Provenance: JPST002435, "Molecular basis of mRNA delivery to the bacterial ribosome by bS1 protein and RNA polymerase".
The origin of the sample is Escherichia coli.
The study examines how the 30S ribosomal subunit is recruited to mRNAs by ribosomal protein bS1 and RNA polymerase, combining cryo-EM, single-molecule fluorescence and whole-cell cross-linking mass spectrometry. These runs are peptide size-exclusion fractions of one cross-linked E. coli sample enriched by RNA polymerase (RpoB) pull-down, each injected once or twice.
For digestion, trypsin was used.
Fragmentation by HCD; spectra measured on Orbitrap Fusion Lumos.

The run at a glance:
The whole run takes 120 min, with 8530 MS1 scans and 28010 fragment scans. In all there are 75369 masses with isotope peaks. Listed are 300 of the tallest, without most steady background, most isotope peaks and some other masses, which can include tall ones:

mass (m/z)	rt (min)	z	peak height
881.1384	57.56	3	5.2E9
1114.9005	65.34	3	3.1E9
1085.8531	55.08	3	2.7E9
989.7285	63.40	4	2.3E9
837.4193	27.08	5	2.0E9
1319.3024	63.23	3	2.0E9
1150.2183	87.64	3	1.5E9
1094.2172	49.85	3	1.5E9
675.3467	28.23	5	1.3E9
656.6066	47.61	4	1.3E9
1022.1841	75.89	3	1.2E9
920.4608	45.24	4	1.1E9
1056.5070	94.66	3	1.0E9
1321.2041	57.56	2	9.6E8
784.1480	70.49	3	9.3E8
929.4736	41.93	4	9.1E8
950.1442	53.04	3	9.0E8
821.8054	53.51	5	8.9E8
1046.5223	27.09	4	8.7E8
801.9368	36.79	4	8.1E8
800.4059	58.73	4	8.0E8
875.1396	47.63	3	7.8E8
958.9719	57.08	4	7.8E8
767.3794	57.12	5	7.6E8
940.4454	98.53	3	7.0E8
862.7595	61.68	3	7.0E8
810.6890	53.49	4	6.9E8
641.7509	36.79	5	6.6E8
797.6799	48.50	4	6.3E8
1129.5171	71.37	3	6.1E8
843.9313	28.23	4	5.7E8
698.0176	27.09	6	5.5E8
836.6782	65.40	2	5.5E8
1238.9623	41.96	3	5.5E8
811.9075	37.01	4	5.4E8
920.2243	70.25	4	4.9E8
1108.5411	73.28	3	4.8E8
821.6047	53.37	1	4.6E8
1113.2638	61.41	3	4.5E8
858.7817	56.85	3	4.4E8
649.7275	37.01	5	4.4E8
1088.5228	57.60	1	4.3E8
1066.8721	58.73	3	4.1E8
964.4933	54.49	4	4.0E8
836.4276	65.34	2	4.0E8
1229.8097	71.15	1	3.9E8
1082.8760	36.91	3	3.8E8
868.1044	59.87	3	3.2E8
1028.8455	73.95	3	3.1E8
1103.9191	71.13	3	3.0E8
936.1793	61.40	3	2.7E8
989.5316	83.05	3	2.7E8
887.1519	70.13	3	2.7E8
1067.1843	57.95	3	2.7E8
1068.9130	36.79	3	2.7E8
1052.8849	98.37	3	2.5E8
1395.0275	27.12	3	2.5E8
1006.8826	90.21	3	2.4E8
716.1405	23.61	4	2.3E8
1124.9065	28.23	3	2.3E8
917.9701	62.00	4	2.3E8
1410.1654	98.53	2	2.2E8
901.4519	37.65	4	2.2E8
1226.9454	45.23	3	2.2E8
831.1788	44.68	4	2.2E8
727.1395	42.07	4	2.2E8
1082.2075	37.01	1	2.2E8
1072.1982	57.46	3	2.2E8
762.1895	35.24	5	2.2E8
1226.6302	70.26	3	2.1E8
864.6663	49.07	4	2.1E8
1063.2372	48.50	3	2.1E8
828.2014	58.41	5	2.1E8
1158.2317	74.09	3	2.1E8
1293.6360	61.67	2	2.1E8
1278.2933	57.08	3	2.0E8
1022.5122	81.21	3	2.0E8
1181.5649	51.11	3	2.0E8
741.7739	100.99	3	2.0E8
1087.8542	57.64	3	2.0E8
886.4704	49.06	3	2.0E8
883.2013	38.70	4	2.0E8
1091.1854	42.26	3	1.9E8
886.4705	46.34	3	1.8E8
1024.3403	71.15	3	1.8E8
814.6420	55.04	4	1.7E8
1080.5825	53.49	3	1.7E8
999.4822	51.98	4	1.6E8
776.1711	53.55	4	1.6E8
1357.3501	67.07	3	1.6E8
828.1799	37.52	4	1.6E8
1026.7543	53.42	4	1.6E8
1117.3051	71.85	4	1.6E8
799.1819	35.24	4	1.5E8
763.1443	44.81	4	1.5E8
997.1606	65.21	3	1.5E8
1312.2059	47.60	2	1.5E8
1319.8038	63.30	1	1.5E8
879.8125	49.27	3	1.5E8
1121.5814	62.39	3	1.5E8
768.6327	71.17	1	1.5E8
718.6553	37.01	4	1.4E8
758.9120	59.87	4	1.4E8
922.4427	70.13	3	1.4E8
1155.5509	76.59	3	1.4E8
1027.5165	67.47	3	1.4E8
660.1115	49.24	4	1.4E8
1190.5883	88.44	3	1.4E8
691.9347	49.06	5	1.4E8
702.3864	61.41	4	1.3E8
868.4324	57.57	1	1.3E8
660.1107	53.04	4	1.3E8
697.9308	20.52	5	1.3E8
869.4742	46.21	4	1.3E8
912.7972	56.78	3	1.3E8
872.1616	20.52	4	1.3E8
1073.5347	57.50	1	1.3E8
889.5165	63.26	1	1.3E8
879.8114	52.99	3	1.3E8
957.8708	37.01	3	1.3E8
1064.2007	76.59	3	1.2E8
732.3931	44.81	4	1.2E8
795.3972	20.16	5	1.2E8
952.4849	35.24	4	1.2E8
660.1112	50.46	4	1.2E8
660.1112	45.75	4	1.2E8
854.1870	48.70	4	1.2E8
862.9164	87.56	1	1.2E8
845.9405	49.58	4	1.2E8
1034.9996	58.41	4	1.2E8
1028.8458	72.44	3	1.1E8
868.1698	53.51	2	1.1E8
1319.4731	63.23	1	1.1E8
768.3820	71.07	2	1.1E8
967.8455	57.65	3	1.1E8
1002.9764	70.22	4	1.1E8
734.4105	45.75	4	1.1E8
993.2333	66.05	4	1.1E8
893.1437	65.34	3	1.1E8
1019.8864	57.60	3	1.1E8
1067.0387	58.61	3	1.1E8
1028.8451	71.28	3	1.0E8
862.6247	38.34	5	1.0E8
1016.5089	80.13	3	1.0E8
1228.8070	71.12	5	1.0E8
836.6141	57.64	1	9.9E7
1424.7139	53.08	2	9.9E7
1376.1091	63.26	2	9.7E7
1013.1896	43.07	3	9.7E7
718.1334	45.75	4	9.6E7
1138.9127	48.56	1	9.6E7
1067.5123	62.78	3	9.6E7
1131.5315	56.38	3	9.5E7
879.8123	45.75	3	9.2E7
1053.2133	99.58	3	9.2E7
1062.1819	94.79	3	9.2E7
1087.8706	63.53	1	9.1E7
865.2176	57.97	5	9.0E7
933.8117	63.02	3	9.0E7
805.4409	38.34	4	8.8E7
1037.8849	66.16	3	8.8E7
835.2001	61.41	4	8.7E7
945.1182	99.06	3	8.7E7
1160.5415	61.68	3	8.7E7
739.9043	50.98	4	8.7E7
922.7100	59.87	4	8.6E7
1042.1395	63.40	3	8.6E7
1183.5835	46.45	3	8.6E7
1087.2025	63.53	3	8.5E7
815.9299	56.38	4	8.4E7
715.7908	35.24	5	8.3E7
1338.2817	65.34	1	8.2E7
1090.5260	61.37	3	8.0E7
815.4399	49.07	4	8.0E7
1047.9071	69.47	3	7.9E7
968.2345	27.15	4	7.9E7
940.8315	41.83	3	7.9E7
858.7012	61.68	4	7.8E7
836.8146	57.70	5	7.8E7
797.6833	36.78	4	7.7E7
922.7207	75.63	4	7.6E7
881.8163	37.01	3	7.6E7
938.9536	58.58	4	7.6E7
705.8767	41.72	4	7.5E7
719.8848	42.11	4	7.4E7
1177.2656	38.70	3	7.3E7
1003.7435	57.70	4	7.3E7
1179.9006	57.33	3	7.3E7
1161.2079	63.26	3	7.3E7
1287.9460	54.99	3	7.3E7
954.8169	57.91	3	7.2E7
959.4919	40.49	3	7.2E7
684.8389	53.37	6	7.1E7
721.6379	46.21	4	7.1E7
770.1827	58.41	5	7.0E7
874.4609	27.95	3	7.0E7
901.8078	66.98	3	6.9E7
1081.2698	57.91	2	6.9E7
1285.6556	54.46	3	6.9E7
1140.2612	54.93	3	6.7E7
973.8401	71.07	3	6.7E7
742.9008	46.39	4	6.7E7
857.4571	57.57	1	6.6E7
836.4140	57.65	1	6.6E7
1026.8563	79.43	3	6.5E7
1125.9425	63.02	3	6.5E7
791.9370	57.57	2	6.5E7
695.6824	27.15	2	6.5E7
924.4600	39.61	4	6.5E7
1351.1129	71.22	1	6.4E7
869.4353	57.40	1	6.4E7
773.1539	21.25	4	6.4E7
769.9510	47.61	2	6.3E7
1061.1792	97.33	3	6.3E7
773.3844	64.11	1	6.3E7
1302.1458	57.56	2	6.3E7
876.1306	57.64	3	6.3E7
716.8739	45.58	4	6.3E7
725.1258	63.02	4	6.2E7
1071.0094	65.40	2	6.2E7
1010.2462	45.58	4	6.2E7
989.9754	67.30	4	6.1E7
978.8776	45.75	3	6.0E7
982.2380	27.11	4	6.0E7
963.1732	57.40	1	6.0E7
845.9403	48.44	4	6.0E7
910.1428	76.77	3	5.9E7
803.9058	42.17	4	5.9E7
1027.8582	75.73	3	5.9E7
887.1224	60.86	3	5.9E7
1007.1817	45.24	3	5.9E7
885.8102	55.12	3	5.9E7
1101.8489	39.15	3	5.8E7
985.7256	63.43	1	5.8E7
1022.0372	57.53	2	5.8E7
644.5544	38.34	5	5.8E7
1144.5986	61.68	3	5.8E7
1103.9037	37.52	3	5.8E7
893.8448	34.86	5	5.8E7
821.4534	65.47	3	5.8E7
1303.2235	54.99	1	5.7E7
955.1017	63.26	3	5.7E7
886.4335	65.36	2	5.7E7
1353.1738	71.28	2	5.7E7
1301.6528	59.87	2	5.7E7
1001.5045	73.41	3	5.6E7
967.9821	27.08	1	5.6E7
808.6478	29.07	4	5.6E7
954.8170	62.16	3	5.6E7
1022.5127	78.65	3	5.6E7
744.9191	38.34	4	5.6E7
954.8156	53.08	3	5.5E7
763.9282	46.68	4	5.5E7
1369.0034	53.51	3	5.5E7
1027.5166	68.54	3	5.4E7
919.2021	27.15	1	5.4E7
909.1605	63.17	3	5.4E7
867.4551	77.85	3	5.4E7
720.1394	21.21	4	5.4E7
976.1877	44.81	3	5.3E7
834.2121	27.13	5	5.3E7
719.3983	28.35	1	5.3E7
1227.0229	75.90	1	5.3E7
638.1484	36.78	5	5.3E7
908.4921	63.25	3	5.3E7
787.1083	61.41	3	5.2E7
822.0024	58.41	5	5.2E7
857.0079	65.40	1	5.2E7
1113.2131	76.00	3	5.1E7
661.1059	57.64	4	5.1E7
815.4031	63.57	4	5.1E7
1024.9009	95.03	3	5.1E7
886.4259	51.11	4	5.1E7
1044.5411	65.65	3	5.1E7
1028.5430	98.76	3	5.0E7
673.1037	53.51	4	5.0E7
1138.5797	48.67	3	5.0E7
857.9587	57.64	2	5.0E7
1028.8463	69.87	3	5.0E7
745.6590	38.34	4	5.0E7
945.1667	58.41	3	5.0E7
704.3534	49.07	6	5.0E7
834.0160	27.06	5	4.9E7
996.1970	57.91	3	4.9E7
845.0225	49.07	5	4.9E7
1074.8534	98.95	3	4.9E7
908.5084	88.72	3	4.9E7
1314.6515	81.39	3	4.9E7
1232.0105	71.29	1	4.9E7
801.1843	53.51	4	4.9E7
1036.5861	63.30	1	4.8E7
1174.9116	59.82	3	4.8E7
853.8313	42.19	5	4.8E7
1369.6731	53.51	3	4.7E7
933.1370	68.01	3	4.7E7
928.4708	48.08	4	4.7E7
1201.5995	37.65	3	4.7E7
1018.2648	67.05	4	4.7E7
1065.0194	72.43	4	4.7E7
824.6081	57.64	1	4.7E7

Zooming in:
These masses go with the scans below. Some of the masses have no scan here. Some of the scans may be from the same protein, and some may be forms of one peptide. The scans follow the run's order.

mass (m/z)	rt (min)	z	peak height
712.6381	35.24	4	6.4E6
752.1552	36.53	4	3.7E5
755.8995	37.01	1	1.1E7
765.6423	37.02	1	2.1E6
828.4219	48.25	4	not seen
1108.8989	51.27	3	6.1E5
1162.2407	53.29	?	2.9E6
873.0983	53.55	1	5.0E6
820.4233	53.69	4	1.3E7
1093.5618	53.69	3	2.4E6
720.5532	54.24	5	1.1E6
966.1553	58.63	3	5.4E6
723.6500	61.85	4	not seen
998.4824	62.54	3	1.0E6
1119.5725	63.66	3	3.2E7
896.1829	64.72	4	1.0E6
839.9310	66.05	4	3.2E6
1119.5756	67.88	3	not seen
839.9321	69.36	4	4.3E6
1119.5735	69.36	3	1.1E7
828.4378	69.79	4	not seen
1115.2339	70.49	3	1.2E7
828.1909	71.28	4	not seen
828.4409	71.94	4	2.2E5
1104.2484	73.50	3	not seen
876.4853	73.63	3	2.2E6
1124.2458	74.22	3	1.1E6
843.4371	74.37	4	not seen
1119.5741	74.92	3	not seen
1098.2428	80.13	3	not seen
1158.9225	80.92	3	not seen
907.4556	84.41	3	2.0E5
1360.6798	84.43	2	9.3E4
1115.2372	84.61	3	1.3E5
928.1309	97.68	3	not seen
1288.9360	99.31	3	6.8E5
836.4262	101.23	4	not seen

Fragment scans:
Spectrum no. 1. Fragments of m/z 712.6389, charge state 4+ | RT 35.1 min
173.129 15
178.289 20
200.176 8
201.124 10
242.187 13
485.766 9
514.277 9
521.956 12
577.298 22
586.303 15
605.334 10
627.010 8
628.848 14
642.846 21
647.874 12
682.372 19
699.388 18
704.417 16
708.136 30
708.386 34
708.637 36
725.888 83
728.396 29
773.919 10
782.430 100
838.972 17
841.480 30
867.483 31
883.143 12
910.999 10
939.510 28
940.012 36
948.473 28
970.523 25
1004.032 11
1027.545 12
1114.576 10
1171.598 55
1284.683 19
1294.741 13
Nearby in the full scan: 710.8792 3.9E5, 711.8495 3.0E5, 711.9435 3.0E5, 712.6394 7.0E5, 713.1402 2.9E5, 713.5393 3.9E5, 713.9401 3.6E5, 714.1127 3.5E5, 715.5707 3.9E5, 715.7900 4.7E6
Peak labels: 173.129 int. VT-CO, 201.124 int. VT, 242.187 int. KL, 521.956 y13+++, 682.372 y11++, 708.136 prec-H2O++++, 708.386 prec-H2O++++ iso1, 708.637 prec-H2O++++ iso2, 725.888 y12++, 773.919 y13-NH3++, 782.430 y13++, 838.972 y14++
Top candidate: VVTEGAGALAC(cam)AALLSGKLDQYIQN(deam)RK (doubtful) / VVTEGAGALAC(cam)AALLSGKLDQYIQ(deam)NRK (doubtful) / VVTEGAGALAC(cam)AALLSGKLDQ(deam)YIQNRK (doubtful)
From: L-threonine dehydratase catabolic TdcB (tdcB, P0AGF8), if the peptide is right

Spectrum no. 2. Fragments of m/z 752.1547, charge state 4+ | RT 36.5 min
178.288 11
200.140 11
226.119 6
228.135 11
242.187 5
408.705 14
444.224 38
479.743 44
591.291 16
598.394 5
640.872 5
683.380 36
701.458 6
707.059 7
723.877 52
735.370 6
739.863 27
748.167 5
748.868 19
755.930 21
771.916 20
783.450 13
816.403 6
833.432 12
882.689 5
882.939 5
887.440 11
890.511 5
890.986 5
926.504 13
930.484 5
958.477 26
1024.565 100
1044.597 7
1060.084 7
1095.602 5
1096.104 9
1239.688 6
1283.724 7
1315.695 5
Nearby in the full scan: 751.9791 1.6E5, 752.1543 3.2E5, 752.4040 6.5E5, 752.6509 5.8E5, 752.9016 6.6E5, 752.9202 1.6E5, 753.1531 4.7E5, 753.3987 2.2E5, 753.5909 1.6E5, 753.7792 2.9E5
Peak labels: 200.140 y2-H2O, 226.119 int. PQ, 408.705 b7++, 444.224 b8++, 479.743 b9++, 591.291 b5, 598.394 y6, 683.380 y19+++, 707.059 y20+++, 816.403 b7, 887.440 b8, 890.986 y16++, 926.504 y17++, 930.484 a9, 958.477 b9, 1024.565 y19++, 1060.084 y20++, 1095.602 y21++, 1096.104 y21++ iso1, 1239.688 y11
Top candidate: GRDVYPQAAPVADDVLVTFQHQPIGLAK (fairly confident)
From: Ribosomal RNA small subunit methyltransferase F (rsmF, P76273)

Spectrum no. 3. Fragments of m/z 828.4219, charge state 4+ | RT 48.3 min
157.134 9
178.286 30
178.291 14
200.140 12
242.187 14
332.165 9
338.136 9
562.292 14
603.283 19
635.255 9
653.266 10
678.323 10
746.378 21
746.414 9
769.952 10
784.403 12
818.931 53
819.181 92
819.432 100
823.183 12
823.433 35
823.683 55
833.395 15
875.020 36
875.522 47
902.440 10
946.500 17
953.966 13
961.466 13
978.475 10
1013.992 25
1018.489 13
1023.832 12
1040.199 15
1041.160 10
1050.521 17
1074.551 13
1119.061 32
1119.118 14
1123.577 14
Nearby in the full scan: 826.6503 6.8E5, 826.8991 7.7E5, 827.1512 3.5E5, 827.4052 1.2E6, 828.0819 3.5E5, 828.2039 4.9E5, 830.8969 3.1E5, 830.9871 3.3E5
Peak labels: 242.187 b2, 562.292 y9++, 746.378 y18+++, 784.403 y6, 961.466 b8, 978.475 y15++, 1013.992 y16++, 1023.832 y25+++, 1074.551 b9, 1119.061 y18++, 1123.577 y9
Top candidate: LKNDFDLDLPIAEW(diox)LDKEPELHEETLR (doubtful)
From: Protein translocase subunit SecA (secA, P10408), if the peptide is right

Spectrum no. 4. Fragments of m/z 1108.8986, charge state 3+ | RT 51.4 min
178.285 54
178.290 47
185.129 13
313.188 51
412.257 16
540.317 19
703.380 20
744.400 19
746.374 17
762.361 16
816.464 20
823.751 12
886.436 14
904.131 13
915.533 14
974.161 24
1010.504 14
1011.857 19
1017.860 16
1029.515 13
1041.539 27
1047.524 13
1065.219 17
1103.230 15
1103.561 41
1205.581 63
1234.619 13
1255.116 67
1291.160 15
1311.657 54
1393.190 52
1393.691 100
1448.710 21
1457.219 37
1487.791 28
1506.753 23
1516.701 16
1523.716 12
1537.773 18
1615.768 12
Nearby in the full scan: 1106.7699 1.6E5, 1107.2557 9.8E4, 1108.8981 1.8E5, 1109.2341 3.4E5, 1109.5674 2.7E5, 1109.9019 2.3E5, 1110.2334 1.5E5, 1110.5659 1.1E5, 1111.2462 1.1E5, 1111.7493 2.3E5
Peak labels: 185.129 b2, 313.188 b3, 412.257 b4, 540.317 b5, 703.380 b6, 816.464 b7, 886.436 y18++, 915.533 b8, 1029.515 y11, 1047.524 y30+++, 1103.230 prec-NH3+++, 1103.561 prec-NH3+++ iso1, 1205.581 y24++, 1255.116 y25++, 1311.657 y26++, 1393.190 y27++, 1393.691 y27++ iso1, 1448.710 y28-NH3++, 1457.219 y28++, 1506.753 y29++, 1516.701 y15, 1615.768 y16
Top candidate: IAQVQYLVD(-h2o)GLEEIGVVC(cam)QQAGGHAAFVDAGK (doubtful) / IAQVQYLVDGLE(-h2o)EIGVVC(cam)QQAGGHAAFVDAGK (doubtful) / IAQVQYLVDGLEE(-h2o)IGVVC(cam)QQAGGHAAFVDAGK (doubtful)
From: Tryptophanase (tnaA, Q8XB34), if the peptide is right

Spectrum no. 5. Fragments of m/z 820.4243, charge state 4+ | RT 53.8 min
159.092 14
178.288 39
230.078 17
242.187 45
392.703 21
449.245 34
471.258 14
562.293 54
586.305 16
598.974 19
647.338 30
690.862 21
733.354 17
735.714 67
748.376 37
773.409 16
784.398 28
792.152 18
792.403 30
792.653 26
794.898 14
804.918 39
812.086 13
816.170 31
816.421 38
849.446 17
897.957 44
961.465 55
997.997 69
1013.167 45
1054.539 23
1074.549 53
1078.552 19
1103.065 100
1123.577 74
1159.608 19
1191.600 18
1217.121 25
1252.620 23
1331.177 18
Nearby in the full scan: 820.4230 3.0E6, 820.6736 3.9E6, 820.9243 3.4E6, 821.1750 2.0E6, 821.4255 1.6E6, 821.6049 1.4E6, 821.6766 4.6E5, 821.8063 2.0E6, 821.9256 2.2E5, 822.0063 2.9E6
Peak labels: 159.092 imm(W), 230.078 int. ND, 242.187 b2, 392.703 y6++, 449.245 y7++, 471.258 b4, 562.293 y9++, 586.305 b10++, 598.974 y14+++, 647.338 y5, 690.862 y11++, 733.354 b6, 735.714 y18+++, 748.376 y12++, 773.409 y19+++, 784.398 y6, 792.152 y26++++, 792.403 y26++++ iso1, 792.653 y26++++ iso2, 804.918 y13++, 816.170 prec-NH3++++, 816.421 prec-NH3++++ iso1, 849.446 y21+++, 897.957 y14++, 961.465 b8, 997.997 y16++, 1013.167 y25+++, 1054.539 y17++, 1074.549 b9, 1078.552 b18++, 1103.065 y18++, 1123.577 y9, 1159.608 y19++, 1191.600 b20++, 1217.121 y20++, 1252.620 y10, 1331.177 y22++
Top candidate: LKNDFDLDLPIAEWLDKEPELHEETLR (confident)
From: Protein translocase subunit SecA (secA, P10408)

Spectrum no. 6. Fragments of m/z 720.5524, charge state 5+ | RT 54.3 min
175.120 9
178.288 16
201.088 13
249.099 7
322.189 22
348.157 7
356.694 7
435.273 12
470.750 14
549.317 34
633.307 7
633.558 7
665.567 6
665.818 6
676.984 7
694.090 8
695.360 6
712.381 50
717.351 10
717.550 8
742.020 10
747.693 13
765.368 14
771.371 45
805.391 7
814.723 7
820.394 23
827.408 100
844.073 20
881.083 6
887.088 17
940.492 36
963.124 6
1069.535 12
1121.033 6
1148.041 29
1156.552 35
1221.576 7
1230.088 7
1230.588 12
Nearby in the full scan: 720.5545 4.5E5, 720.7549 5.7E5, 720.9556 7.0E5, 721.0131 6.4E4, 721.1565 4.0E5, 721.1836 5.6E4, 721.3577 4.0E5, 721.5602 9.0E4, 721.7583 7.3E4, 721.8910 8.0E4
Peak labels: 175.120 y1, 201.088 int. AE, 249.099 b2-NH3, 322.189 y2, 348.157 int. FAE, 356.694 y5++, 435.273 y3, 470.750 y7++, 549.317 y4, 695.360 b13++, 712.381 y5, 747.693 b21+++, 771.371 b22+++, 805.391 b7, 820.394 b23+++, 827.408 y6, 844.073 b24+++, 887.088 b25+++, 940.492 y7, 963.124 b27+++, 1069.535 y8, 1121.033 b21++, 1148.041 b22-NH3++, 1156.552 b22++, 1221.576 b23-NH3++, 1230.088 b23++, 1230.588 b23++ iso1
Top candidate: QHPDKAQEVLATANEVADHADAFAELDYNIFR (fairly confident)
From: Fatty acid metabolism regulator protein (fadR, P0A8V8)

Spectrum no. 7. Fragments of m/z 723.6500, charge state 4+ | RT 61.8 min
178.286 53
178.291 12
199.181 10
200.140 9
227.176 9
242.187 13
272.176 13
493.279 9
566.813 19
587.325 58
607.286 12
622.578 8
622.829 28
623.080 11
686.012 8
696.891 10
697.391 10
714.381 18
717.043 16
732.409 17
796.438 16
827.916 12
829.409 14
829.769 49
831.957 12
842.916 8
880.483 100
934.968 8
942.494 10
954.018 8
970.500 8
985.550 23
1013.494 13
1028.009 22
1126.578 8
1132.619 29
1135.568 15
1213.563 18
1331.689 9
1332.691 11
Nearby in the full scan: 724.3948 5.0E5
Peak labels: 199.181 a2, 227.176 b2, 493.279 b9++, 566.813 b10++, 587.325 y16+++, 696.891 y12++, 697.391 y12++ iso1, 732.409 y13++, 796.438 y14++, 831.957 y15++, 880.483 y16++, 954.018 y17++, 985.550 b9, 1132.619 b10
Top candidate: LLPHIPADQFPAQALAC(cam)ELYKVAGIR (fairly confident)
From: Tryptophanase (tnaA, Q8XB34)

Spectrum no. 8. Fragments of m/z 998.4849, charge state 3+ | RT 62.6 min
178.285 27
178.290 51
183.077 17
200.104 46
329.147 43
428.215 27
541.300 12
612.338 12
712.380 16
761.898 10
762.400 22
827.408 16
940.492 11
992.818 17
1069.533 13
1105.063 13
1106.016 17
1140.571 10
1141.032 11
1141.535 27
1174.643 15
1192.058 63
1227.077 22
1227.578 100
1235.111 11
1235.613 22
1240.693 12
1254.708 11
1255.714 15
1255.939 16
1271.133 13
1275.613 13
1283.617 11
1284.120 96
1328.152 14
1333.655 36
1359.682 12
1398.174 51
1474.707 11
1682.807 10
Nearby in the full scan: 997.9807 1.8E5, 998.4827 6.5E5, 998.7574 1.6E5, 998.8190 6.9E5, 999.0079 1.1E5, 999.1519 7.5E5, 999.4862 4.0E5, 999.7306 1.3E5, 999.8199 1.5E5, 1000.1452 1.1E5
Against scan 6, this peptide measures about 605.29 Da lighter. The peaks in common include that scan's y5, y6, y7 and y8. Shifted by that mass: that scan's b7 to 200.104 (b2 here).
Peak labels: 183.077 b2-NH3, 200.104 b2, 329.147 b3, 428.215 b4, 541.300 b5, 612.338 b6, 712.380 y5, 827.408 y6, 940.492 y7, 992.818 prec-NH3+++, 1069.533 y8, 1140.571 y9, 1141.032 y20++, 1141.535 b22++, 1227.077 y22++, 1283.617 y23++
Top candidate: AQEVLATANEVADHADAFAELDYNIFR (fairly confident)
From: Fatty acid metabolism regulator protein (fadR, P0A8V8)

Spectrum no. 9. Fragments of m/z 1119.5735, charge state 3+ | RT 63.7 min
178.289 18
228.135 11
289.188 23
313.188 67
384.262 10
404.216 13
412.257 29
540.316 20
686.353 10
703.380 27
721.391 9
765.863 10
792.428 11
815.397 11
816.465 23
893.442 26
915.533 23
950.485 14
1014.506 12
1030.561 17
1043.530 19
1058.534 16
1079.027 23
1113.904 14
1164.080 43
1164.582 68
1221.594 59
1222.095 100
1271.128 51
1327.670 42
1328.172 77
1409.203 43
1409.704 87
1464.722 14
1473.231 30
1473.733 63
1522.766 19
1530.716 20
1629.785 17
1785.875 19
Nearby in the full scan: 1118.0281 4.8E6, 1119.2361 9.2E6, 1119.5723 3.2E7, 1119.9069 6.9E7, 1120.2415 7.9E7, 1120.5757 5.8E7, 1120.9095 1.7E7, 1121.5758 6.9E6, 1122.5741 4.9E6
Peak labels: none made
Top candidate: no reliable match

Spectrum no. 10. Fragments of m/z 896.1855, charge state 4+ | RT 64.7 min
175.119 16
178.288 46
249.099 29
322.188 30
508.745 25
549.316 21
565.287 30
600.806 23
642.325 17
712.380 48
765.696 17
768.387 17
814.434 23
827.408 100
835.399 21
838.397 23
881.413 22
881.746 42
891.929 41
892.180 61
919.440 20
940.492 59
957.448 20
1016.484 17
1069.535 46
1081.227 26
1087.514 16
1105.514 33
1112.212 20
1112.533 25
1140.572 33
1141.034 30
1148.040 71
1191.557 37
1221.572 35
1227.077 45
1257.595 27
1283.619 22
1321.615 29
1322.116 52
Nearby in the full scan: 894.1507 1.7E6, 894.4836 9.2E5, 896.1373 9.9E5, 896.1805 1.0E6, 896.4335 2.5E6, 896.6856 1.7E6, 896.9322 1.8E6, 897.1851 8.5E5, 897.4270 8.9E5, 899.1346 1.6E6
Compared with scan 6, this peptide measures about 17.01 Da lighter. Shared peaks include that scan's y1, y2, y4, y5, y6, y7 and y8. Shifted by that mass, divided by the ion's charge: that scan's b22++ to 1148.040, b22+++ to 765.696, b23++ to 1221.572, b24+++ to 838.397, b25+++ to 881.413.
Peak labels: 175.119 y1, 249.099 b2, 322.188 y2, 508.745 b9++, 549.316 y4, 565.287 b10++, 600.806 b11++, 642.325 b12-H2O++, 712.380 y5, 765.696 b22+++, 827.408 y6, 838.397 b24+++, 881.413 b25+++, 881.746 b25+++ iso1, 891.929 prec-NH3++++, 892.180 prec-NH3++++ iso1, 940.492 y7, 957.448 b27+++, 1016.484 b9, 1069.535 y8, 1087.514 b30+++, 1105.514 y19++, 1140.572 y9, 1141.034 y20++, 1148.040 b22++, 1191.557 y21++, 1221.572 b23++, 1227.077 y22++, 1283.619 y23++, 1321.615 b25++, 1322.116 b25++ iso1
Top candidate: (pyro)-QHPDKAQEVLATANEVADHADAFAELDYNIFR (confident)
From: Fatty acid metabolism regulator protein (fadR, P0A8V8)

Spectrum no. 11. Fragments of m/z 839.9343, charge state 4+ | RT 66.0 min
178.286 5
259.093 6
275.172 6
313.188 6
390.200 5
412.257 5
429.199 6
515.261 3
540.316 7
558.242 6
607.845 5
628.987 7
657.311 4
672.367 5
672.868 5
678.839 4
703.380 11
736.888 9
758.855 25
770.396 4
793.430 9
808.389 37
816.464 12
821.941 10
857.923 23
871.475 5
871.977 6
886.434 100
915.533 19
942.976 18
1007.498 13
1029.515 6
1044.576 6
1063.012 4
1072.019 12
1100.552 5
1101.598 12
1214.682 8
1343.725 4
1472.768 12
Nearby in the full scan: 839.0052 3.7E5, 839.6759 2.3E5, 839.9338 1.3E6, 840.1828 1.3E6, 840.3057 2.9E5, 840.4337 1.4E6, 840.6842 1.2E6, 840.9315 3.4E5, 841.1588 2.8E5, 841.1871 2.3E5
Peak labels: none made
Top candidate: not identified

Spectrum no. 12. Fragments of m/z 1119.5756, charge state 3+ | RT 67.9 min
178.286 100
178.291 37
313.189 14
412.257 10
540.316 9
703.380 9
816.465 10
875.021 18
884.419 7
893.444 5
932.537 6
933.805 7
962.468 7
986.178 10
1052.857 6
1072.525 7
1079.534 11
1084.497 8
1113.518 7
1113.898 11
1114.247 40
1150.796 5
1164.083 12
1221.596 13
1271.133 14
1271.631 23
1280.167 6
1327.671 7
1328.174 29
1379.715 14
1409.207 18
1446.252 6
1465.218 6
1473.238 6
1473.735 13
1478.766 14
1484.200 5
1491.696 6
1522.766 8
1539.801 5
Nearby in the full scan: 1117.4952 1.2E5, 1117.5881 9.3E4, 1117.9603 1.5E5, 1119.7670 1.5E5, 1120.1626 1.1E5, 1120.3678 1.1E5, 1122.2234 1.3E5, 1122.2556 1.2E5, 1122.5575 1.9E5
Peak labels: 313.189 b3, 412.257 b4, 540.316 b5, 703.380 b6, 816.465 b7, 893.444 y18++, 1113.898 prec-NH3+++, 1164.083 y23++, 1221.596 y24++, 1271.133 y25++, 1271.631 y25++ iso1, 1327.671 y26++, 1409.207 y27++, 1473.238 y28++, 1473.735 y28++ iso1, 1522.766 y29++
Top candidate: IAQVQYLVDGLEEIGVVC(pam)QQAGGHAAFVDAGK (doubtful)
From: Tryptophanase (tnaA, Q8XB34), if the peptide is right

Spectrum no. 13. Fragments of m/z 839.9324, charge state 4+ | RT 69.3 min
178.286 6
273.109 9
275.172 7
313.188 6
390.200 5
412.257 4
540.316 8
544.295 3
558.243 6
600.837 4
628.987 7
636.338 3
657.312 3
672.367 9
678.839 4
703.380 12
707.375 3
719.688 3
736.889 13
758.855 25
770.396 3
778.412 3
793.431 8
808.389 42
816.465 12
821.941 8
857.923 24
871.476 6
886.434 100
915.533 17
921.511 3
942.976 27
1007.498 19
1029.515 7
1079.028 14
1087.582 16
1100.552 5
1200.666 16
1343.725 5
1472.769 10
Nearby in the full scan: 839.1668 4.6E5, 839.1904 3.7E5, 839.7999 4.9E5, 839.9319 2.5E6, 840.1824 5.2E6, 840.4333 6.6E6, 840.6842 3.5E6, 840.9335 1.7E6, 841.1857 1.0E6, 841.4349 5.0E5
Peak labels: 273.109 int. E(me)E, 275.172 y3, 313.188 b3, 390.200 y4, 412.257 b4, 540.316 b5, 628.987 y19+++, 636.338 y6, 678.839 y14++, 703.380 b6, 707.375 y7, 719.688 y21+++, 758.855 y15++, 778.412 y8, 808.389 y16++, 816.465 b7, 857.923 y17++, 886.434 y18++, 915.533 b8, 942.976 y19++, 1007.498 y20++, 1029.515 y11, 1079.028 y21++, 1087.582 b10, 1100.552 y12, 1200.666 b11, 1343.725 b12, 1472.769 b13
Top candidate: IAQVQYLVDGLE(me)EIGVVC(cam)QQAGGHAAFVDAGK (fairly confident)
From: Tryptophanase (tnaA, Q8XB34)

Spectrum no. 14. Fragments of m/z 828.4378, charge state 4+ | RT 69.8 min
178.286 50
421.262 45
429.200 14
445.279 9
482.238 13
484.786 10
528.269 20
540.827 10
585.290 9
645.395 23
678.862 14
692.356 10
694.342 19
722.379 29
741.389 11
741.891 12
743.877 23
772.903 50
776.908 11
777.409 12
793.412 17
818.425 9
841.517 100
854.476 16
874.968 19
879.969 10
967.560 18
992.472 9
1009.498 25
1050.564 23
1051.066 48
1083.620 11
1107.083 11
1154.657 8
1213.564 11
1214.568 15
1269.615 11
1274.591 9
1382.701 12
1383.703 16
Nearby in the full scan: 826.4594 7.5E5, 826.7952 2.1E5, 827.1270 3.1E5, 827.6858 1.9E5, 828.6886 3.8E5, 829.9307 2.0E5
Peak labels: 421.262 y8++, 429.200 b4, 445.279 y4, 528.269 b5, 585.290 b6, 645.395 y6, 678.862 y14++, 722.379 y15++, 772.903 y16++, 841.517 y8, 879.969 y18++, 992.472 b10-NH3, 1009.498 b10, 1083.620 y11, 1154.657 y12, 1269.615 b12, 1382.701 b13, 1383.703 b13 iso1
Top candidate: GIEEVGPNNVPYIVATITSN(deam)SAGGQPVSLANLK (fairly confident)
From: Tryptophanase (tnaA, Q8XB34)

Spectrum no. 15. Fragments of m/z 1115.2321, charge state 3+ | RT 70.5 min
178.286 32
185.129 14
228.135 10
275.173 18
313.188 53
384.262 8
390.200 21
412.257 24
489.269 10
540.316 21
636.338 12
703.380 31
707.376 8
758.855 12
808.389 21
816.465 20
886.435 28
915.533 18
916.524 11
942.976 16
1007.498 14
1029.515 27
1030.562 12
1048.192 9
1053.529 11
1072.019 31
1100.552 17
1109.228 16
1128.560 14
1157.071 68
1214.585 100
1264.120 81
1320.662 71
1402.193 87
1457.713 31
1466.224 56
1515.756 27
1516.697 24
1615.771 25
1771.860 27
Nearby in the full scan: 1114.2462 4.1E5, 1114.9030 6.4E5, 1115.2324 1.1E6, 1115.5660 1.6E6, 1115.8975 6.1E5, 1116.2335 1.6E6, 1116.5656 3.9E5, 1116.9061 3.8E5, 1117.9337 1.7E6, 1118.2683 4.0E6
Peak labels: 185.129 b2, 228.135 int. QV, 275.173 y3, 313.188 b3, 384.262 a4, 390.200 y4, 412.257 b4, 489.269 y5, 540.316 b5, 636.338 y6, 703.380 b6, 707.376 y7, 758.855 y15++, 808.389 y16++, 816.465 b7, 886.435 y18++, 915.533 b8, 942.976 y19++, 1007.498 y20++, 1029.515 y11, 1030.562 b9, 1053.529 y30+++, 1072.019 y21++, 1100.552 y12, 1109.228 prec-NH3+++, 1128.560 y22++, 1157.071 y23++, 1214.585 y24++, 1264.120 y25++, 1320.662 y26++, 1402.193 y27++, 1457.713 y28-NH3++, 1466.224 y28++, 1515.756 y29++, 1516.697 y15, 1615.771 y16, 1771.860 y18
Top candidate: IAQVQYLVDGLEEIGVVC(cam)QQAGGHAAFVDAGK at M+1 (fairly confident)
From: Tryptophanase (tnaA, Q8XB34)

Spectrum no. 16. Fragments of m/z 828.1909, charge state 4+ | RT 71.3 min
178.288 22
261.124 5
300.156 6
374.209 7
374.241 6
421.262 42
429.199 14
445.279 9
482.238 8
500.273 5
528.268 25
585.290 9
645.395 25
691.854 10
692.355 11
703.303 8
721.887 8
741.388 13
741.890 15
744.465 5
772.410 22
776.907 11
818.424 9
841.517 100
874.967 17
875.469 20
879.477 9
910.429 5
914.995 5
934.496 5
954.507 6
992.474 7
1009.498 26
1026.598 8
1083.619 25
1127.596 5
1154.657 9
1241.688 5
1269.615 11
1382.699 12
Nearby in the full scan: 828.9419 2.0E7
Relative to scan 14, the neutral mass is about 0.99 Da lighter. Shared peaks include that scan's b12, b13, y4, y6, y8, y8++, y11 and y12. Moved by the same mass, divided by the ion's charge: that scan's y15++ to 721.887, y16++ to 772.410, y18++ to 879.477.
Peak labels: 261.124 int. PY, 300.156 b3, 374.209 int. PYI, 374.241 y3, 421.262 y8++, 429.199 b4, 445.279 y4, 500.273 a5, 528.268 b5, 585.290 b6, 645.395 y6, 721.887 y15++, 744.465 y7, 772.410 y16++, 841.517 y8, 879.477 y18++, 910.429 b9, 914.995 y19++, 992.474 b10-NH3, 1009.498 b10, 1026.598 y10, 1083.619 y11, 1154.657 y12, 1241.688 y13, 1269.615 b12, 1382.699 b13
Top candidate: GIEEVGPNNVPYIVATITSNSAGGQPVSLANLK (confident)
From: Tryptophanase (tnaA, Q8XB34)

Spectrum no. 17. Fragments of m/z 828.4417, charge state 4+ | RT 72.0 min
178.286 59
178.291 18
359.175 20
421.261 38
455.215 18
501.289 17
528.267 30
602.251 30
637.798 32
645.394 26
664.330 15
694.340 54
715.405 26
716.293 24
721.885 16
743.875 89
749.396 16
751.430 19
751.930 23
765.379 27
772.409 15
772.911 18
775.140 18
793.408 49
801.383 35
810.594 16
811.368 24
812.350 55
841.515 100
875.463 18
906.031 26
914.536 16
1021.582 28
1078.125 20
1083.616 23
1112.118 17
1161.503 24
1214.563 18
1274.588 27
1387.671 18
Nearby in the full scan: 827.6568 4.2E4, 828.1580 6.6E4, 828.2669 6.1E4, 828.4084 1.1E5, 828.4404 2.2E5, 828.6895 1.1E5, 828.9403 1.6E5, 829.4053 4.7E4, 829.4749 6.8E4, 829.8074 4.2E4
Peak labels: 421.261 y8++, 528.267 b5, 645.394 y6, 664.330 b7-H2O, 721.885 y15++, 772.409 y16++, 772.911 y16++ iso1, 841.515 y8, 1083.616 y11
Top candidate: GIEEVGPNNVPYIVATITSNSAGGQPVSLANLK at M+1 (tentative)
From: Tryptophanase (tnaA, Q8XB34), if the peptide is right

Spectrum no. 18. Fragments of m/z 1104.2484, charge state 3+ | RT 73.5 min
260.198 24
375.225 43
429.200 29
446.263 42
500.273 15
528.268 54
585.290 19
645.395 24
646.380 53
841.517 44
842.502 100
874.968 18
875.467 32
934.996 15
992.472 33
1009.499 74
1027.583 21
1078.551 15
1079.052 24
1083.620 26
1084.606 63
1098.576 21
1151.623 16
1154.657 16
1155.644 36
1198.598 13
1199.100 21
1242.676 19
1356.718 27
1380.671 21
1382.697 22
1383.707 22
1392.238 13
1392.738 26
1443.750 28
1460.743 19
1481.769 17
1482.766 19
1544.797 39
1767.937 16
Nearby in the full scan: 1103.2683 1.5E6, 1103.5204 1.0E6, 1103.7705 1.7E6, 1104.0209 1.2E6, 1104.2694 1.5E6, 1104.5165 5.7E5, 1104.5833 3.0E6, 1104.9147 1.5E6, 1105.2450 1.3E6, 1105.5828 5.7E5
The same neutral mass as scan 14, in a different charge state, but 4 min later. A modification may sit on another residue here, which would move the fragments between the two sites. Shared peaks include that scan's b4, b5, b6, b10 and b13.
Peak labels: 260.198 y2, 375.225 y3, 429.200 b4, 446.263 y4, 500.273 a5, 528.268 b5, 585.290 b6, 646.380 y6, 842.502 y8, 992.472 b10-NH3, 1009.499 b10, 1027.583 y10, 1084.606 y11, 1098.576 prec-NH3+++, 1151.623 y23++, 1155.644 y12, 1242.676 y13, 1356.718 y14, 1382.697 b13, 1383.707 b13 iso1, 1392.238 y28++, 1392.738 y28++ iso1, 1443.750 y15, 1481.769 b14, 1482.766 b14 iso1, 1544.797 y16
Top candidate: GIEEVGPNNVPYIVATITSNSAGGQPVSLAN(deam)LK (confident)
From: Tryptophanase (tnaA, Q8XB34)

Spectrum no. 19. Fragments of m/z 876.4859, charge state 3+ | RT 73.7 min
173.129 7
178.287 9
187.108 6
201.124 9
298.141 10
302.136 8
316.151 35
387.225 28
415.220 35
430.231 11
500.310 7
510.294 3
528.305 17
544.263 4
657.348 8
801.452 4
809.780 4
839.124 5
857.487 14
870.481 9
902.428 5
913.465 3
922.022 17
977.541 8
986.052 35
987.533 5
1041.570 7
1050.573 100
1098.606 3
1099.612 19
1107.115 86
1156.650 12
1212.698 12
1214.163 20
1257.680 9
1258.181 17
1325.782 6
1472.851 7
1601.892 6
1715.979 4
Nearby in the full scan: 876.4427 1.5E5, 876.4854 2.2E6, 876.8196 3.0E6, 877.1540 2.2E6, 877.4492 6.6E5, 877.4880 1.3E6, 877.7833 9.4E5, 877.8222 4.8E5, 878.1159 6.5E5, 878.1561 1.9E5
Peak labels: 173.129 a2, 201.124 b2, 298.141 b3-H2O, 302.136 int. SDV, 316.151 b3, 387.225 a4, 415.220 b4, 430.231 y4, 500.310 a5, 510.294 b5-H2O, 528.305 b5, 657.348 b6, 801.452 y14++, 809.780 y21+++, 857.487 y8, 870.481 prec-H2O+++, 913.465 b8, 922.022 y16++, 977.541 y17-NH3++, 986.052 y17++, 1041.570 y18-H2O++, 1050.573 y18++, 1098.606 y19-NH3++, 1099.612 y10, 1107.115 y19++, 1156.650 y20++, 1212.698 y11, 1214.163 y21++, 1257.680 y22++, 1258.181 y22++ iso1, 1325.782 y12, 1472.851 y13, 1601.892 y14
Top candidate: LSDVIEQQLEFLILEGTLRPGEK (confident)
From: Pyruvate dehydrogenase complex repressor (pdhR, P0ACM1)

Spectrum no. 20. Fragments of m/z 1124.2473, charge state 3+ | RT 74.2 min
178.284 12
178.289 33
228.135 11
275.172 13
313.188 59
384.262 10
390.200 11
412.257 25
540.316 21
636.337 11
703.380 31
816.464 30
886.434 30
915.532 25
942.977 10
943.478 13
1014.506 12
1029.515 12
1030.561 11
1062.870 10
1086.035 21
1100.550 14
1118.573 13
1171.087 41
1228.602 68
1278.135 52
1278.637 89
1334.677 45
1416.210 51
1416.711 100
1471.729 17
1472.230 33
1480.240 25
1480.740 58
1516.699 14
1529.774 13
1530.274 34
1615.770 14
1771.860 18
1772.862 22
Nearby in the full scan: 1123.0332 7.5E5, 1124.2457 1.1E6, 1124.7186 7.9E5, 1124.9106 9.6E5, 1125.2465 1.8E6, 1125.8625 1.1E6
Against scan 13, the neutral mass is about 14.02 Da heavier. Shared peaks include that scan's b8, y3, y4, y6, y11, y12, y18++ and y19++. Moved by the same mass, divided by the ion's charge: scan 13's y20++ to 1014.506, y21++ to 1086.035.
Peak labels: 228.135 int. QV, 275.172 y3, 313.188 b3, 384.262 a4, 390.200 y4, 412.257 b4, 540.316 b5, 636.337 y6, 703.380 b6, 816.464 b7, 886.434 y18++, 915.532 b8, 942.977 y19++, 943.478 y19++ iso1, 1014.506 y20++, 1029.515 y11, 1030.561 b9, 1062.870 y30+++, 1086.035 y21++, 1100.550 y12, 1118.573 prec-NH3+++, 1171.087 y23++, 1228.602 y13, 1278.135 y25++, 1278.637 y25++ iso1, 1334.677 y26++, 1416.210 y27++, 1416.711 y27++ iso1, 1471.729 y28-NH3++, 1472.230 y28-NH3++ iso1, 1480.240 y28++, 1480.740 y28++ iso1, 1516.699 y15, 1529.774 y29++, 1530.274 y29++ iso1, 1615.770 y16, 1771.860 y18, 1772.862 y18 iso1
Top candidate: IAQVQYLVDGLE(me)E(me)IGVVC(cam)QQAGGHAAFVDAGK (fairly confident)
From: Tryptophanase (tnaA, Q8XB34)

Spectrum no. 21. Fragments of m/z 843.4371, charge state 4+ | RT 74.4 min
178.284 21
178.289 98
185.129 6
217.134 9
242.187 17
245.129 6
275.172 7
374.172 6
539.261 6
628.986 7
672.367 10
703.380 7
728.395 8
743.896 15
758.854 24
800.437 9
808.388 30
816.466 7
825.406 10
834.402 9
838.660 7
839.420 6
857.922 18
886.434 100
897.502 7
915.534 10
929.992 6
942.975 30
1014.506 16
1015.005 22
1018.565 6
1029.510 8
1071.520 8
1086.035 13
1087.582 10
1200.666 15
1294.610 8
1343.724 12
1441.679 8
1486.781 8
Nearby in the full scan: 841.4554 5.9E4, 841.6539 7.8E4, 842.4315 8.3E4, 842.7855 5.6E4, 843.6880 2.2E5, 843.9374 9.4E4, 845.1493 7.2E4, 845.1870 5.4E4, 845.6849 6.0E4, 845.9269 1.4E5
Peak labels: 185.129 b2, 275.172 y3, 539.261 y16+++, 628.986 y19+++, 703.380 b6, 758.854 y15++, 808.388 y16++, 816.466 b7, 857.922 y17++, 886.434 y18++, 915.534 b8, 942.975 y19++, 1014.506 y20++, 1015.005 y20++ iso1, 1029.510 y11, 1086.035 y21++, 1087.582 b10, 1200.666 b11, 1343.724 b12, 1486.781 b13
Top candidate: IAQVQYLVDGLE(me)E(me)IGVVC(cam)QQAGGHAAFVDAGK (tentative)
From: Tryptophanase (tnaA, Q8XB34), if the peptide is right

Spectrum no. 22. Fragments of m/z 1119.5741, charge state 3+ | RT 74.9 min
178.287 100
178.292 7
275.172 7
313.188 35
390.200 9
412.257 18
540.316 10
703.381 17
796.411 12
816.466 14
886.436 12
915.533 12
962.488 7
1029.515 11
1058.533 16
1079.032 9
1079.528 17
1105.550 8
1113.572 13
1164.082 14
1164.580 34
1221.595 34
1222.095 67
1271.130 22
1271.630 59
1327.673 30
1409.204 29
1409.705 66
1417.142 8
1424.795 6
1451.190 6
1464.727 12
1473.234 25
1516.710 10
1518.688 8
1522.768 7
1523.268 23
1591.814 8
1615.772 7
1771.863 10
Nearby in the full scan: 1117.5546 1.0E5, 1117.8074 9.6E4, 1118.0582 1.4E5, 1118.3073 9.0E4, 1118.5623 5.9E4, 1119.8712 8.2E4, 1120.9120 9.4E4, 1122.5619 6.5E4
Peak labels: 275.172 y3, 313.188 b3, 390.200 y4, 412.257 b4, 540.316 b5, 703.381 b6, 816.466 b7, 886.436 y18++, 915.533 b8, 1029.515 y11, 1079.032 y21++, 1079.528 y21++ iso1, 1113.572 prec-H2O+++, 1164.082 y23++, 1164.580 y23++ iso1, 1221.595 y24++, 1222.095 y24++ iso1, 1271.130 y25++, 1271.630 y25++ iso1, 1327.673 y26++, 1409.204 y27++, 1409.705 y27++ iso1, 1464.727 y28-NH3++, 1473.234 y28++, 1516.710 y15, 1522.768 y29++, 1523.268 y29++ iso1, 1615.772 y16, 1771.863 y18
Top candidate: IAQVQYLVDGLEE(me)IGVVC(cam)QQAGGHAAFVDAGK (doubtful) / IAQVQYLVDGLE(me)EIGVVC(cam)QQAGGHAAFVDAGK (doubtful)
From: Tryptophanase (tnaA, Q8XB34), if the peptide is right

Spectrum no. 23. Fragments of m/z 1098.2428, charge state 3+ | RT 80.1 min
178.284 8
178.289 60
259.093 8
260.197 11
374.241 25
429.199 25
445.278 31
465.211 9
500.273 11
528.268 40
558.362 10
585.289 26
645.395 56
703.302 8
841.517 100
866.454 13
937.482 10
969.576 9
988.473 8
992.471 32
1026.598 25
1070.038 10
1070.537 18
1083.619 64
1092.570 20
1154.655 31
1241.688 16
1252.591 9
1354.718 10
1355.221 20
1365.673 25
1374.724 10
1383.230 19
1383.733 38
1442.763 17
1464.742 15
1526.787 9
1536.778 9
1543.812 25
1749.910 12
Peak labels: 259.093 int. EE, 260.197 y2, 374.241 y3, 429.199 b4, 445.278 y4, 500.273 a5, 528.268 b5, 558.362 y5, 585.289 b6, 645.395 y6, 841.517 y8, 969.576 y9, 992.471 b10, 1026.598 y10, 1083.619 y11, 1092.570 prec-NH3+++, 1154.655 y12, 1241.688 y13, 1252.591 b12, 1354.718 y27++, 1355.221 y27++ iso1, 1365.673 b13, 1374.724 y28-NH3++, 1383.230 y28++, 1383.733 y28++ iso1, 1442.763 y15, 1464.742 b14, 1526.787 y16-NH3, 1543.812 y16, 1749.910 b17
Top candidate: GIEEVGPN(-nh3)NVPYIVATITSNSAGGQPVSLANLK (doubtful) / GIEEVGPNN(-nh3)VPYIVATITSNSAGGQPVSLANLK (doubtful)
From: Tryptophanase (tnaA, Q8XB34), if the peptide is right

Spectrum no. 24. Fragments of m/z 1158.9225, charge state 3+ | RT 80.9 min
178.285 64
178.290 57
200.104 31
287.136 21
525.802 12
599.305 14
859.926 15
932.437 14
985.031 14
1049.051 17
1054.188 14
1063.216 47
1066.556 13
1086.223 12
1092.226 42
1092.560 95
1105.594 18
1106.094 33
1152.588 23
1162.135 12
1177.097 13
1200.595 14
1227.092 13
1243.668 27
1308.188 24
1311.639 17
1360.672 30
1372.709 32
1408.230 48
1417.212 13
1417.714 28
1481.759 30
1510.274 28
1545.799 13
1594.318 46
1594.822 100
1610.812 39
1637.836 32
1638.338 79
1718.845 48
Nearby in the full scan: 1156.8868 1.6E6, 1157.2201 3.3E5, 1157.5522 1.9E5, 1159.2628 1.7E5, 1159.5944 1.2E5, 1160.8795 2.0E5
Peak labels: 200.104 b2, 287.136 b3, 525.802 y10++, 1049.051 y18++, 1063.216 y28+++, 1092.226 y29+++, 1092.560 y29+++ iso1, 1105.594 y19++, 1106.094 y19++ iso1, 1152.588 prec-H2O+++, 1162.135 y20++, 1243.668 y21++, 1308.188 y22++, 1372.709 y23++, 1408.230 y24++, 1481.759 y25++, 1510.274 y26++, 1545.799 y27++, 1594.318 y28++, 1594.822 y28++ iso1, 1637.836 y29++, 1638.338 y29++ iso1
Top candidate: AQSPAGFAEEYIIESIWNNRFPPGTILPAER at M+1 (fairly confident)
From: Fatty acid metabolism regulator protein (fadR, P0A8V8)

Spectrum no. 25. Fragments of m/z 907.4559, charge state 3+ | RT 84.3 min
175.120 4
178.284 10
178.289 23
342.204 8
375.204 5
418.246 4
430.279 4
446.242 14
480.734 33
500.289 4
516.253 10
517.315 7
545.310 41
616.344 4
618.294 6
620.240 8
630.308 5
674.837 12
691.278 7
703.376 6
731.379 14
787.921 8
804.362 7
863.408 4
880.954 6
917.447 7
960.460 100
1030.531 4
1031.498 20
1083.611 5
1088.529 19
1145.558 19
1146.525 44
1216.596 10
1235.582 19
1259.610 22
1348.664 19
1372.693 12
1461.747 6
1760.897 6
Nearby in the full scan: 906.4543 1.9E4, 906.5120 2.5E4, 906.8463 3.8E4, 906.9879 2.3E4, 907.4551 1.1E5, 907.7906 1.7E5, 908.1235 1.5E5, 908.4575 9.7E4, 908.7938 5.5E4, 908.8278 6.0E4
Peak labels: 175.120 y1, 342.204 int. LLD, 375.204 b4, 418.246 a5, 430.279 y4, 446.242 b5, 480.734 y9++, 516.253 y10++, 517.315 a6, 545.310 b6, 616.344 y6, 620.240 int. PEMFD, 630.308 y12++, 691.278 int. PEMFDA, 703.376 y7, 863.408 y8, 960.460 y9, 1031.498 y10, 1088.529 y20++, 1146.525 y11, 1235.582 b12, 1259.610 y12, 1348.664 b13, 1372.693 y13, 1461.747 b14, 1760.897 b17
Top candidate: VFGAAVPEMFDAILLDAPC(cam)SGEGVVR (confident)
From: Ribosomal RNA small subunit methyltransferase F (rsmF, P76273)

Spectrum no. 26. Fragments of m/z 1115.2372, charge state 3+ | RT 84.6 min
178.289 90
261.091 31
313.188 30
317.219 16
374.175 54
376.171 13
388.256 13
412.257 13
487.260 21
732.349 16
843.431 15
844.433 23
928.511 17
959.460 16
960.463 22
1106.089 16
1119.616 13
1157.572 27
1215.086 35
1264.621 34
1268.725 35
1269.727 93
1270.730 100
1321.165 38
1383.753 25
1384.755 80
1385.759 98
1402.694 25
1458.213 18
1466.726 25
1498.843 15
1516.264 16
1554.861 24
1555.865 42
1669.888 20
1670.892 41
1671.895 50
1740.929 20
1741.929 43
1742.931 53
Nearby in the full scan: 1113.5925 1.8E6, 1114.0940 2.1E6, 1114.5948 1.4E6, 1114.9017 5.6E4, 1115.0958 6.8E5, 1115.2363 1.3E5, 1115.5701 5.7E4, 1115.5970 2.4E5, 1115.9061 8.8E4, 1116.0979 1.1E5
Peak labels: 313.188 b3, 412.257 b4, 1157.572 y23++, 1215.086 y24++, 1264.621 y25++, 1321.165 y26++, 1402.694 y27++, 1458.213 y28-NH3++, 1466.726 y28++, 1516.264 y29++
Top candidate: IAQVQYLVDGLEEIGVVC(cam)QQ(deam)AGGHAAFVDAGK (doubtful) / IAQVQYLVDGLEEIGVVC(cam)Q(deam)QAGGHAAFVDAGK (doubtful)
From: Tryptophanase (tnaA, Q8XB34), if the peptide is right

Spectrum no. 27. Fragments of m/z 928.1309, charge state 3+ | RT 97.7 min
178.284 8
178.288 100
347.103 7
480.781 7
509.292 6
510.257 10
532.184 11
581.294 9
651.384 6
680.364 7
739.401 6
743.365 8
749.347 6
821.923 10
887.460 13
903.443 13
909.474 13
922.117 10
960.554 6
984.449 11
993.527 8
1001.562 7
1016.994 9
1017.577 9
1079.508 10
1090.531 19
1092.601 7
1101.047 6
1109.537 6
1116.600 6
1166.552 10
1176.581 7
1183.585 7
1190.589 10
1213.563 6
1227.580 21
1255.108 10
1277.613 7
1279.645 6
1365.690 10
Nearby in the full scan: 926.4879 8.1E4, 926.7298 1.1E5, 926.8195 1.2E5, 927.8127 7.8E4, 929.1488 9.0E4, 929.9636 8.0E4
Peak labels: none made
Top candidate: unassigned

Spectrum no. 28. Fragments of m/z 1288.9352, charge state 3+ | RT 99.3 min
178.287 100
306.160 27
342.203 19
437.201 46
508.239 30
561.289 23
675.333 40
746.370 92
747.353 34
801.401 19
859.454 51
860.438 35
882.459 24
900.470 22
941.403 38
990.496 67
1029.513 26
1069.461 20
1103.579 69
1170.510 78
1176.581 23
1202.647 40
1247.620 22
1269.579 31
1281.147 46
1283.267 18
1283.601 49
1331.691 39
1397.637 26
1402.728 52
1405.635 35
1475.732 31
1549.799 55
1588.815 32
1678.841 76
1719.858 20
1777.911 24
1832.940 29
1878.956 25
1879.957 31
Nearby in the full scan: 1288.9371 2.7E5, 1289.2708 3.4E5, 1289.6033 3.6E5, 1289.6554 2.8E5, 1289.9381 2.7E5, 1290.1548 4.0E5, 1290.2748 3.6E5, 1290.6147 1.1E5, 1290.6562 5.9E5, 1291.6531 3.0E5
Peak labels: 306.160 y2, 342.203 int. LLD, 437.201 y3, 508.239 y4, 747.353 b7, 860.438 b8, 941.403 y8, 1069.461 y9, 1170.510 y10, 1269.579 y11, 1283.267 prec-NH3+++, 1283.601 prec-NH3+++ iso1, 1397.637 y13, 1405.635 b13
Top candidate: SGMNPFLLDSEDVFIDLLTDSGTGAVTQSM(ox)QAAMMR (fairly confident)
From: Tryptophanase (tnaA, Q8XB34)

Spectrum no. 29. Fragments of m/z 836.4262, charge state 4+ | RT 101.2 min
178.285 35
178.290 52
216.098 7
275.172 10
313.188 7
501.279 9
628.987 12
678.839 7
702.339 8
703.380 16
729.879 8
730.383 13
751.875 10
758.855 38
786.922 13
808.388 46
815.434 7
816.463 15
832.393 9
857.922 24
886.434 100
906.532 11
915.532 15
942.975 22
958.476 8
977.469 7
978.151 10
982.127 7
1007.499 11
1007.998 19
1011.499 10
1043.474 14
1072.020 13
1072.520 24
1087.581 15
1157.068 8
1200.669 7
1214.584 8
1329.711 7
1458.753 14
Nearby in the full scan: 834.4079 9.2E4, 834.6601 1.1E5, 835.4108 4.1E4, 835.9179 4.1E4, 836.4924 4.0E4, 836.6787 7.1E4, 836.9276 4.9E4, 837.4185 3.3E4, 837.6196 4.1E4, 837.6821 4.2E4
Compared with scan 13, this peptide measures about 14.02 Da lighter. Shared peaks include that scan's y14++, y15++, y16++, y17++, y18++, y19++, y19+++ and y20++. Shifted by that mass, divided by the ion's charge: that scan's b12 to 1329.711, b13 to 1458.753, y21++ to 1072.020.
Peak labels: 275.172 y3, 313.188 b3, 628.987 y19+++, 678.839 y14++, 703.380 b6, 758.855 y15++, 808.388 y16++, 816.463 b7, 857.922 y17++, 886.434 y18++, 915.532 b8, 942.975 y19++, 1007.499 y20++, 1007.998 y20++ iso1, 1011.499 y11-H2O, 1072.020 y21++, 1072.520 y21++ iso1, 1087.581 b10, 1157.068 y23++, 1200.669 b11, 1214.584 y24++, 1329.711 b12, 1458.753 b13
Top candidate: IAQVQYLVDGLEEIGVVC(cam)QQAGGHAAFVDAGK (fairly confident)
From: Tryptophanase (tnaA, Q8XB34)

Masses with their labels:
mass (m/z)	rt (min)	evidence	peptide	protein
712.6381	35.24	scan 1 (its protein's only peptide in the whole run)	VVTEGAGALAC(cam)AALLSGKLDQYIQN(deam)RK (only a guess)	tdcB, if the peptide is right (rests on one peptide)
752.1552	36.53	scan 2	GRDVYPQAAPVADDVLVTFQHQPIGLAK	rsmF
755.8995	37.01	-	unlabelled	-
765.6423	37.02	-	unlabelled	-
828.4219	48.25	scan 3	LKNDFDLDLPIAEW(diox)LDKEPELHEETLR (only a guess)	secA, if the peptide is right
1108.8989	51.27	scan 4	IAQVQYLVD(-h2o)GLEEIGVVC(cam)QQAGGHAAFVDAGK (only a guess)	tnaA, if the peptide is right
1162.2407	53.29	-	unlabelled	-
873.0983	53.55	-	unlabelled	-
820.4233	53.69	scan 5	LKNDFDLDLPIAEWLDKEPELHEETLR	secA
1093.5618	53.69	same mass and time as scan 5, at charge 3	LKNDFDLDLPIAEWLDKEPELHEETLR	secA
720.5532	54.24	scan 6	QHPDKAQEVLATANEVADHADAFAELDYNIFR	fadR
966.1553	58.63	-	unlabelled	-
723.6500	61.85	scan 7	LLPHIPADQFPAQALAC(cam)ELYKVAGIR	tnaA
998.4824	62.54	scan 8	AQEVLATANEVADHADAFAELDYNIFR	fadR
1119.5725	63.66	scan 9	unlabelled	-
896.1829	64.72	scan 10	(pyro)-QHPDKAQEVLATANEVADHADAFAELDYNIFR	fadR
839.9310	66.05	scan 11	unlabelled	-
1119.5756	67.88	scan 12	IAQVQYLVDGLEEIGVVC(pam)QQAGGHAAFVDAGK (only a guess)	tnaA, if the peptide is right
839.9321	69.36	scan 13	IAQVQYLVDGLE(me)EIGVVC(cam)QQAGGHAAFVDAGK	tnaA
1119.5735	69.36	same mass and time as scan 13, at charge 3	IAQVQYLVDGLE(me)EIGVVC(cam)QQAGGHAAFVDAGK	tnaA
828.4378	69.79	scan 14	GIEEVGPNNVPYIVATITSN(deam)SAGGQPVSLANLK	tnaA
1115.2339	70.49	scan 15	IAQVQYLVDGLEEIGVVC(cam)QQAGGHAAFVDAGK at M+1	tnaA
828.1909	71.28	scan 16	GIEEVGPNNVPYIVATITSNSAGGQPVSLANLK	tnaA
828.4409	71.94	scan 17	GIEEVGPNNVPYIVATITSNSAGGQPVSLANLK at M+1 (uncertain)	tnaA, if the peptide is right
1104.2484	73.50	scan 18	GIEEVGPNNVPYIVATITSNSAGGQPVSLAN(deam)LK	tnaA
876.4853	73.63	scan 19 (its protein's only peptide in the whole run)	LSDVIEQQLEFLILEGTLRPGEK	pdhR (rests on one peptide)
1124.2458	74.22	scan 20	IAQVQYLVDGLE(me)E(me)IGVVC(cam)QQAGGHAAFVDAGK	tnaA
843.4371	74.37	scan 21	IAQVQYLVDGLE(me)E(me)IGVVC(cam)QQAGGHAAFVDAGK (only a guess)	tnaA, if the peptide is right
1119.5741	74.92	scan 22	IAQVQYLVDGLEE(me)IGVVC(cam)QQAGGHAAFVDAGK (only a guess)	tnaA, if the peptide is right
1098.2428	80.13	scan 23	GIEEVGPN(-nh3)NVPYIVATITSNSAGGQPVSLANLK (only a guess)	tnaA, if the peptide is right
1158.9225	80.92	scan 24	AQSPAGFAEEYIIESIWNNRFPPGTILPAER at M+1	fadR
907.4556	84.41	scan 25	VFGAAVPEMFDAILLDAPC(cam)SGEGVVR	rsmF
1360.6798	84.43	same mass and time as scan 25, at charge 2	VFGAAVPEMFDAILLDAPC(cam)SGEGVVR	rsmF
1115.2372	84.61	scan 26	IAQVQYLVDGLEEIGVVC(cam)QQ(deam)AGGHAAFVDAGK (only a guess)	tnaA, if the peptide is right
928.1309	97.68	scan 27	unlabelled	-
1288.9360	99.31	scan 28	SGMNPFLLDSEDVFIDLLTDSGTGAVTQSM(ox)QAAMMR	tnaA
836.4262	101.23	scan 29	IAQVQYLVDGLEEIGVVC(cam)QQAGGHAAFVDAGK	tnaA

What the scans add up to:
- Scans 2 and 25: 2 peptides of Ribosomal RNA small subunit methyltransferase F (rsmF, P76273). These scans cover residues 179-204 and 427-454 of its 479 residues.
- Scans 6, 8, 10 and 24: 3 peptides of Fatty acid metabolism regulator protein (fadR, P0A8V8). These scans cover residues 5-35 and 119-150 of its 239 residues.
- Scans 7, 13, 14, 15, 16, 18, 20, 28 and 29: 4 peptides of Tryptophanase (tnaA, Q8XB34). These scans cover residues 34-69, 179-211 and 335-392 of its 471 residues. Scans 4, 12, 17, 21, 22, 23 and 26 may belong here too.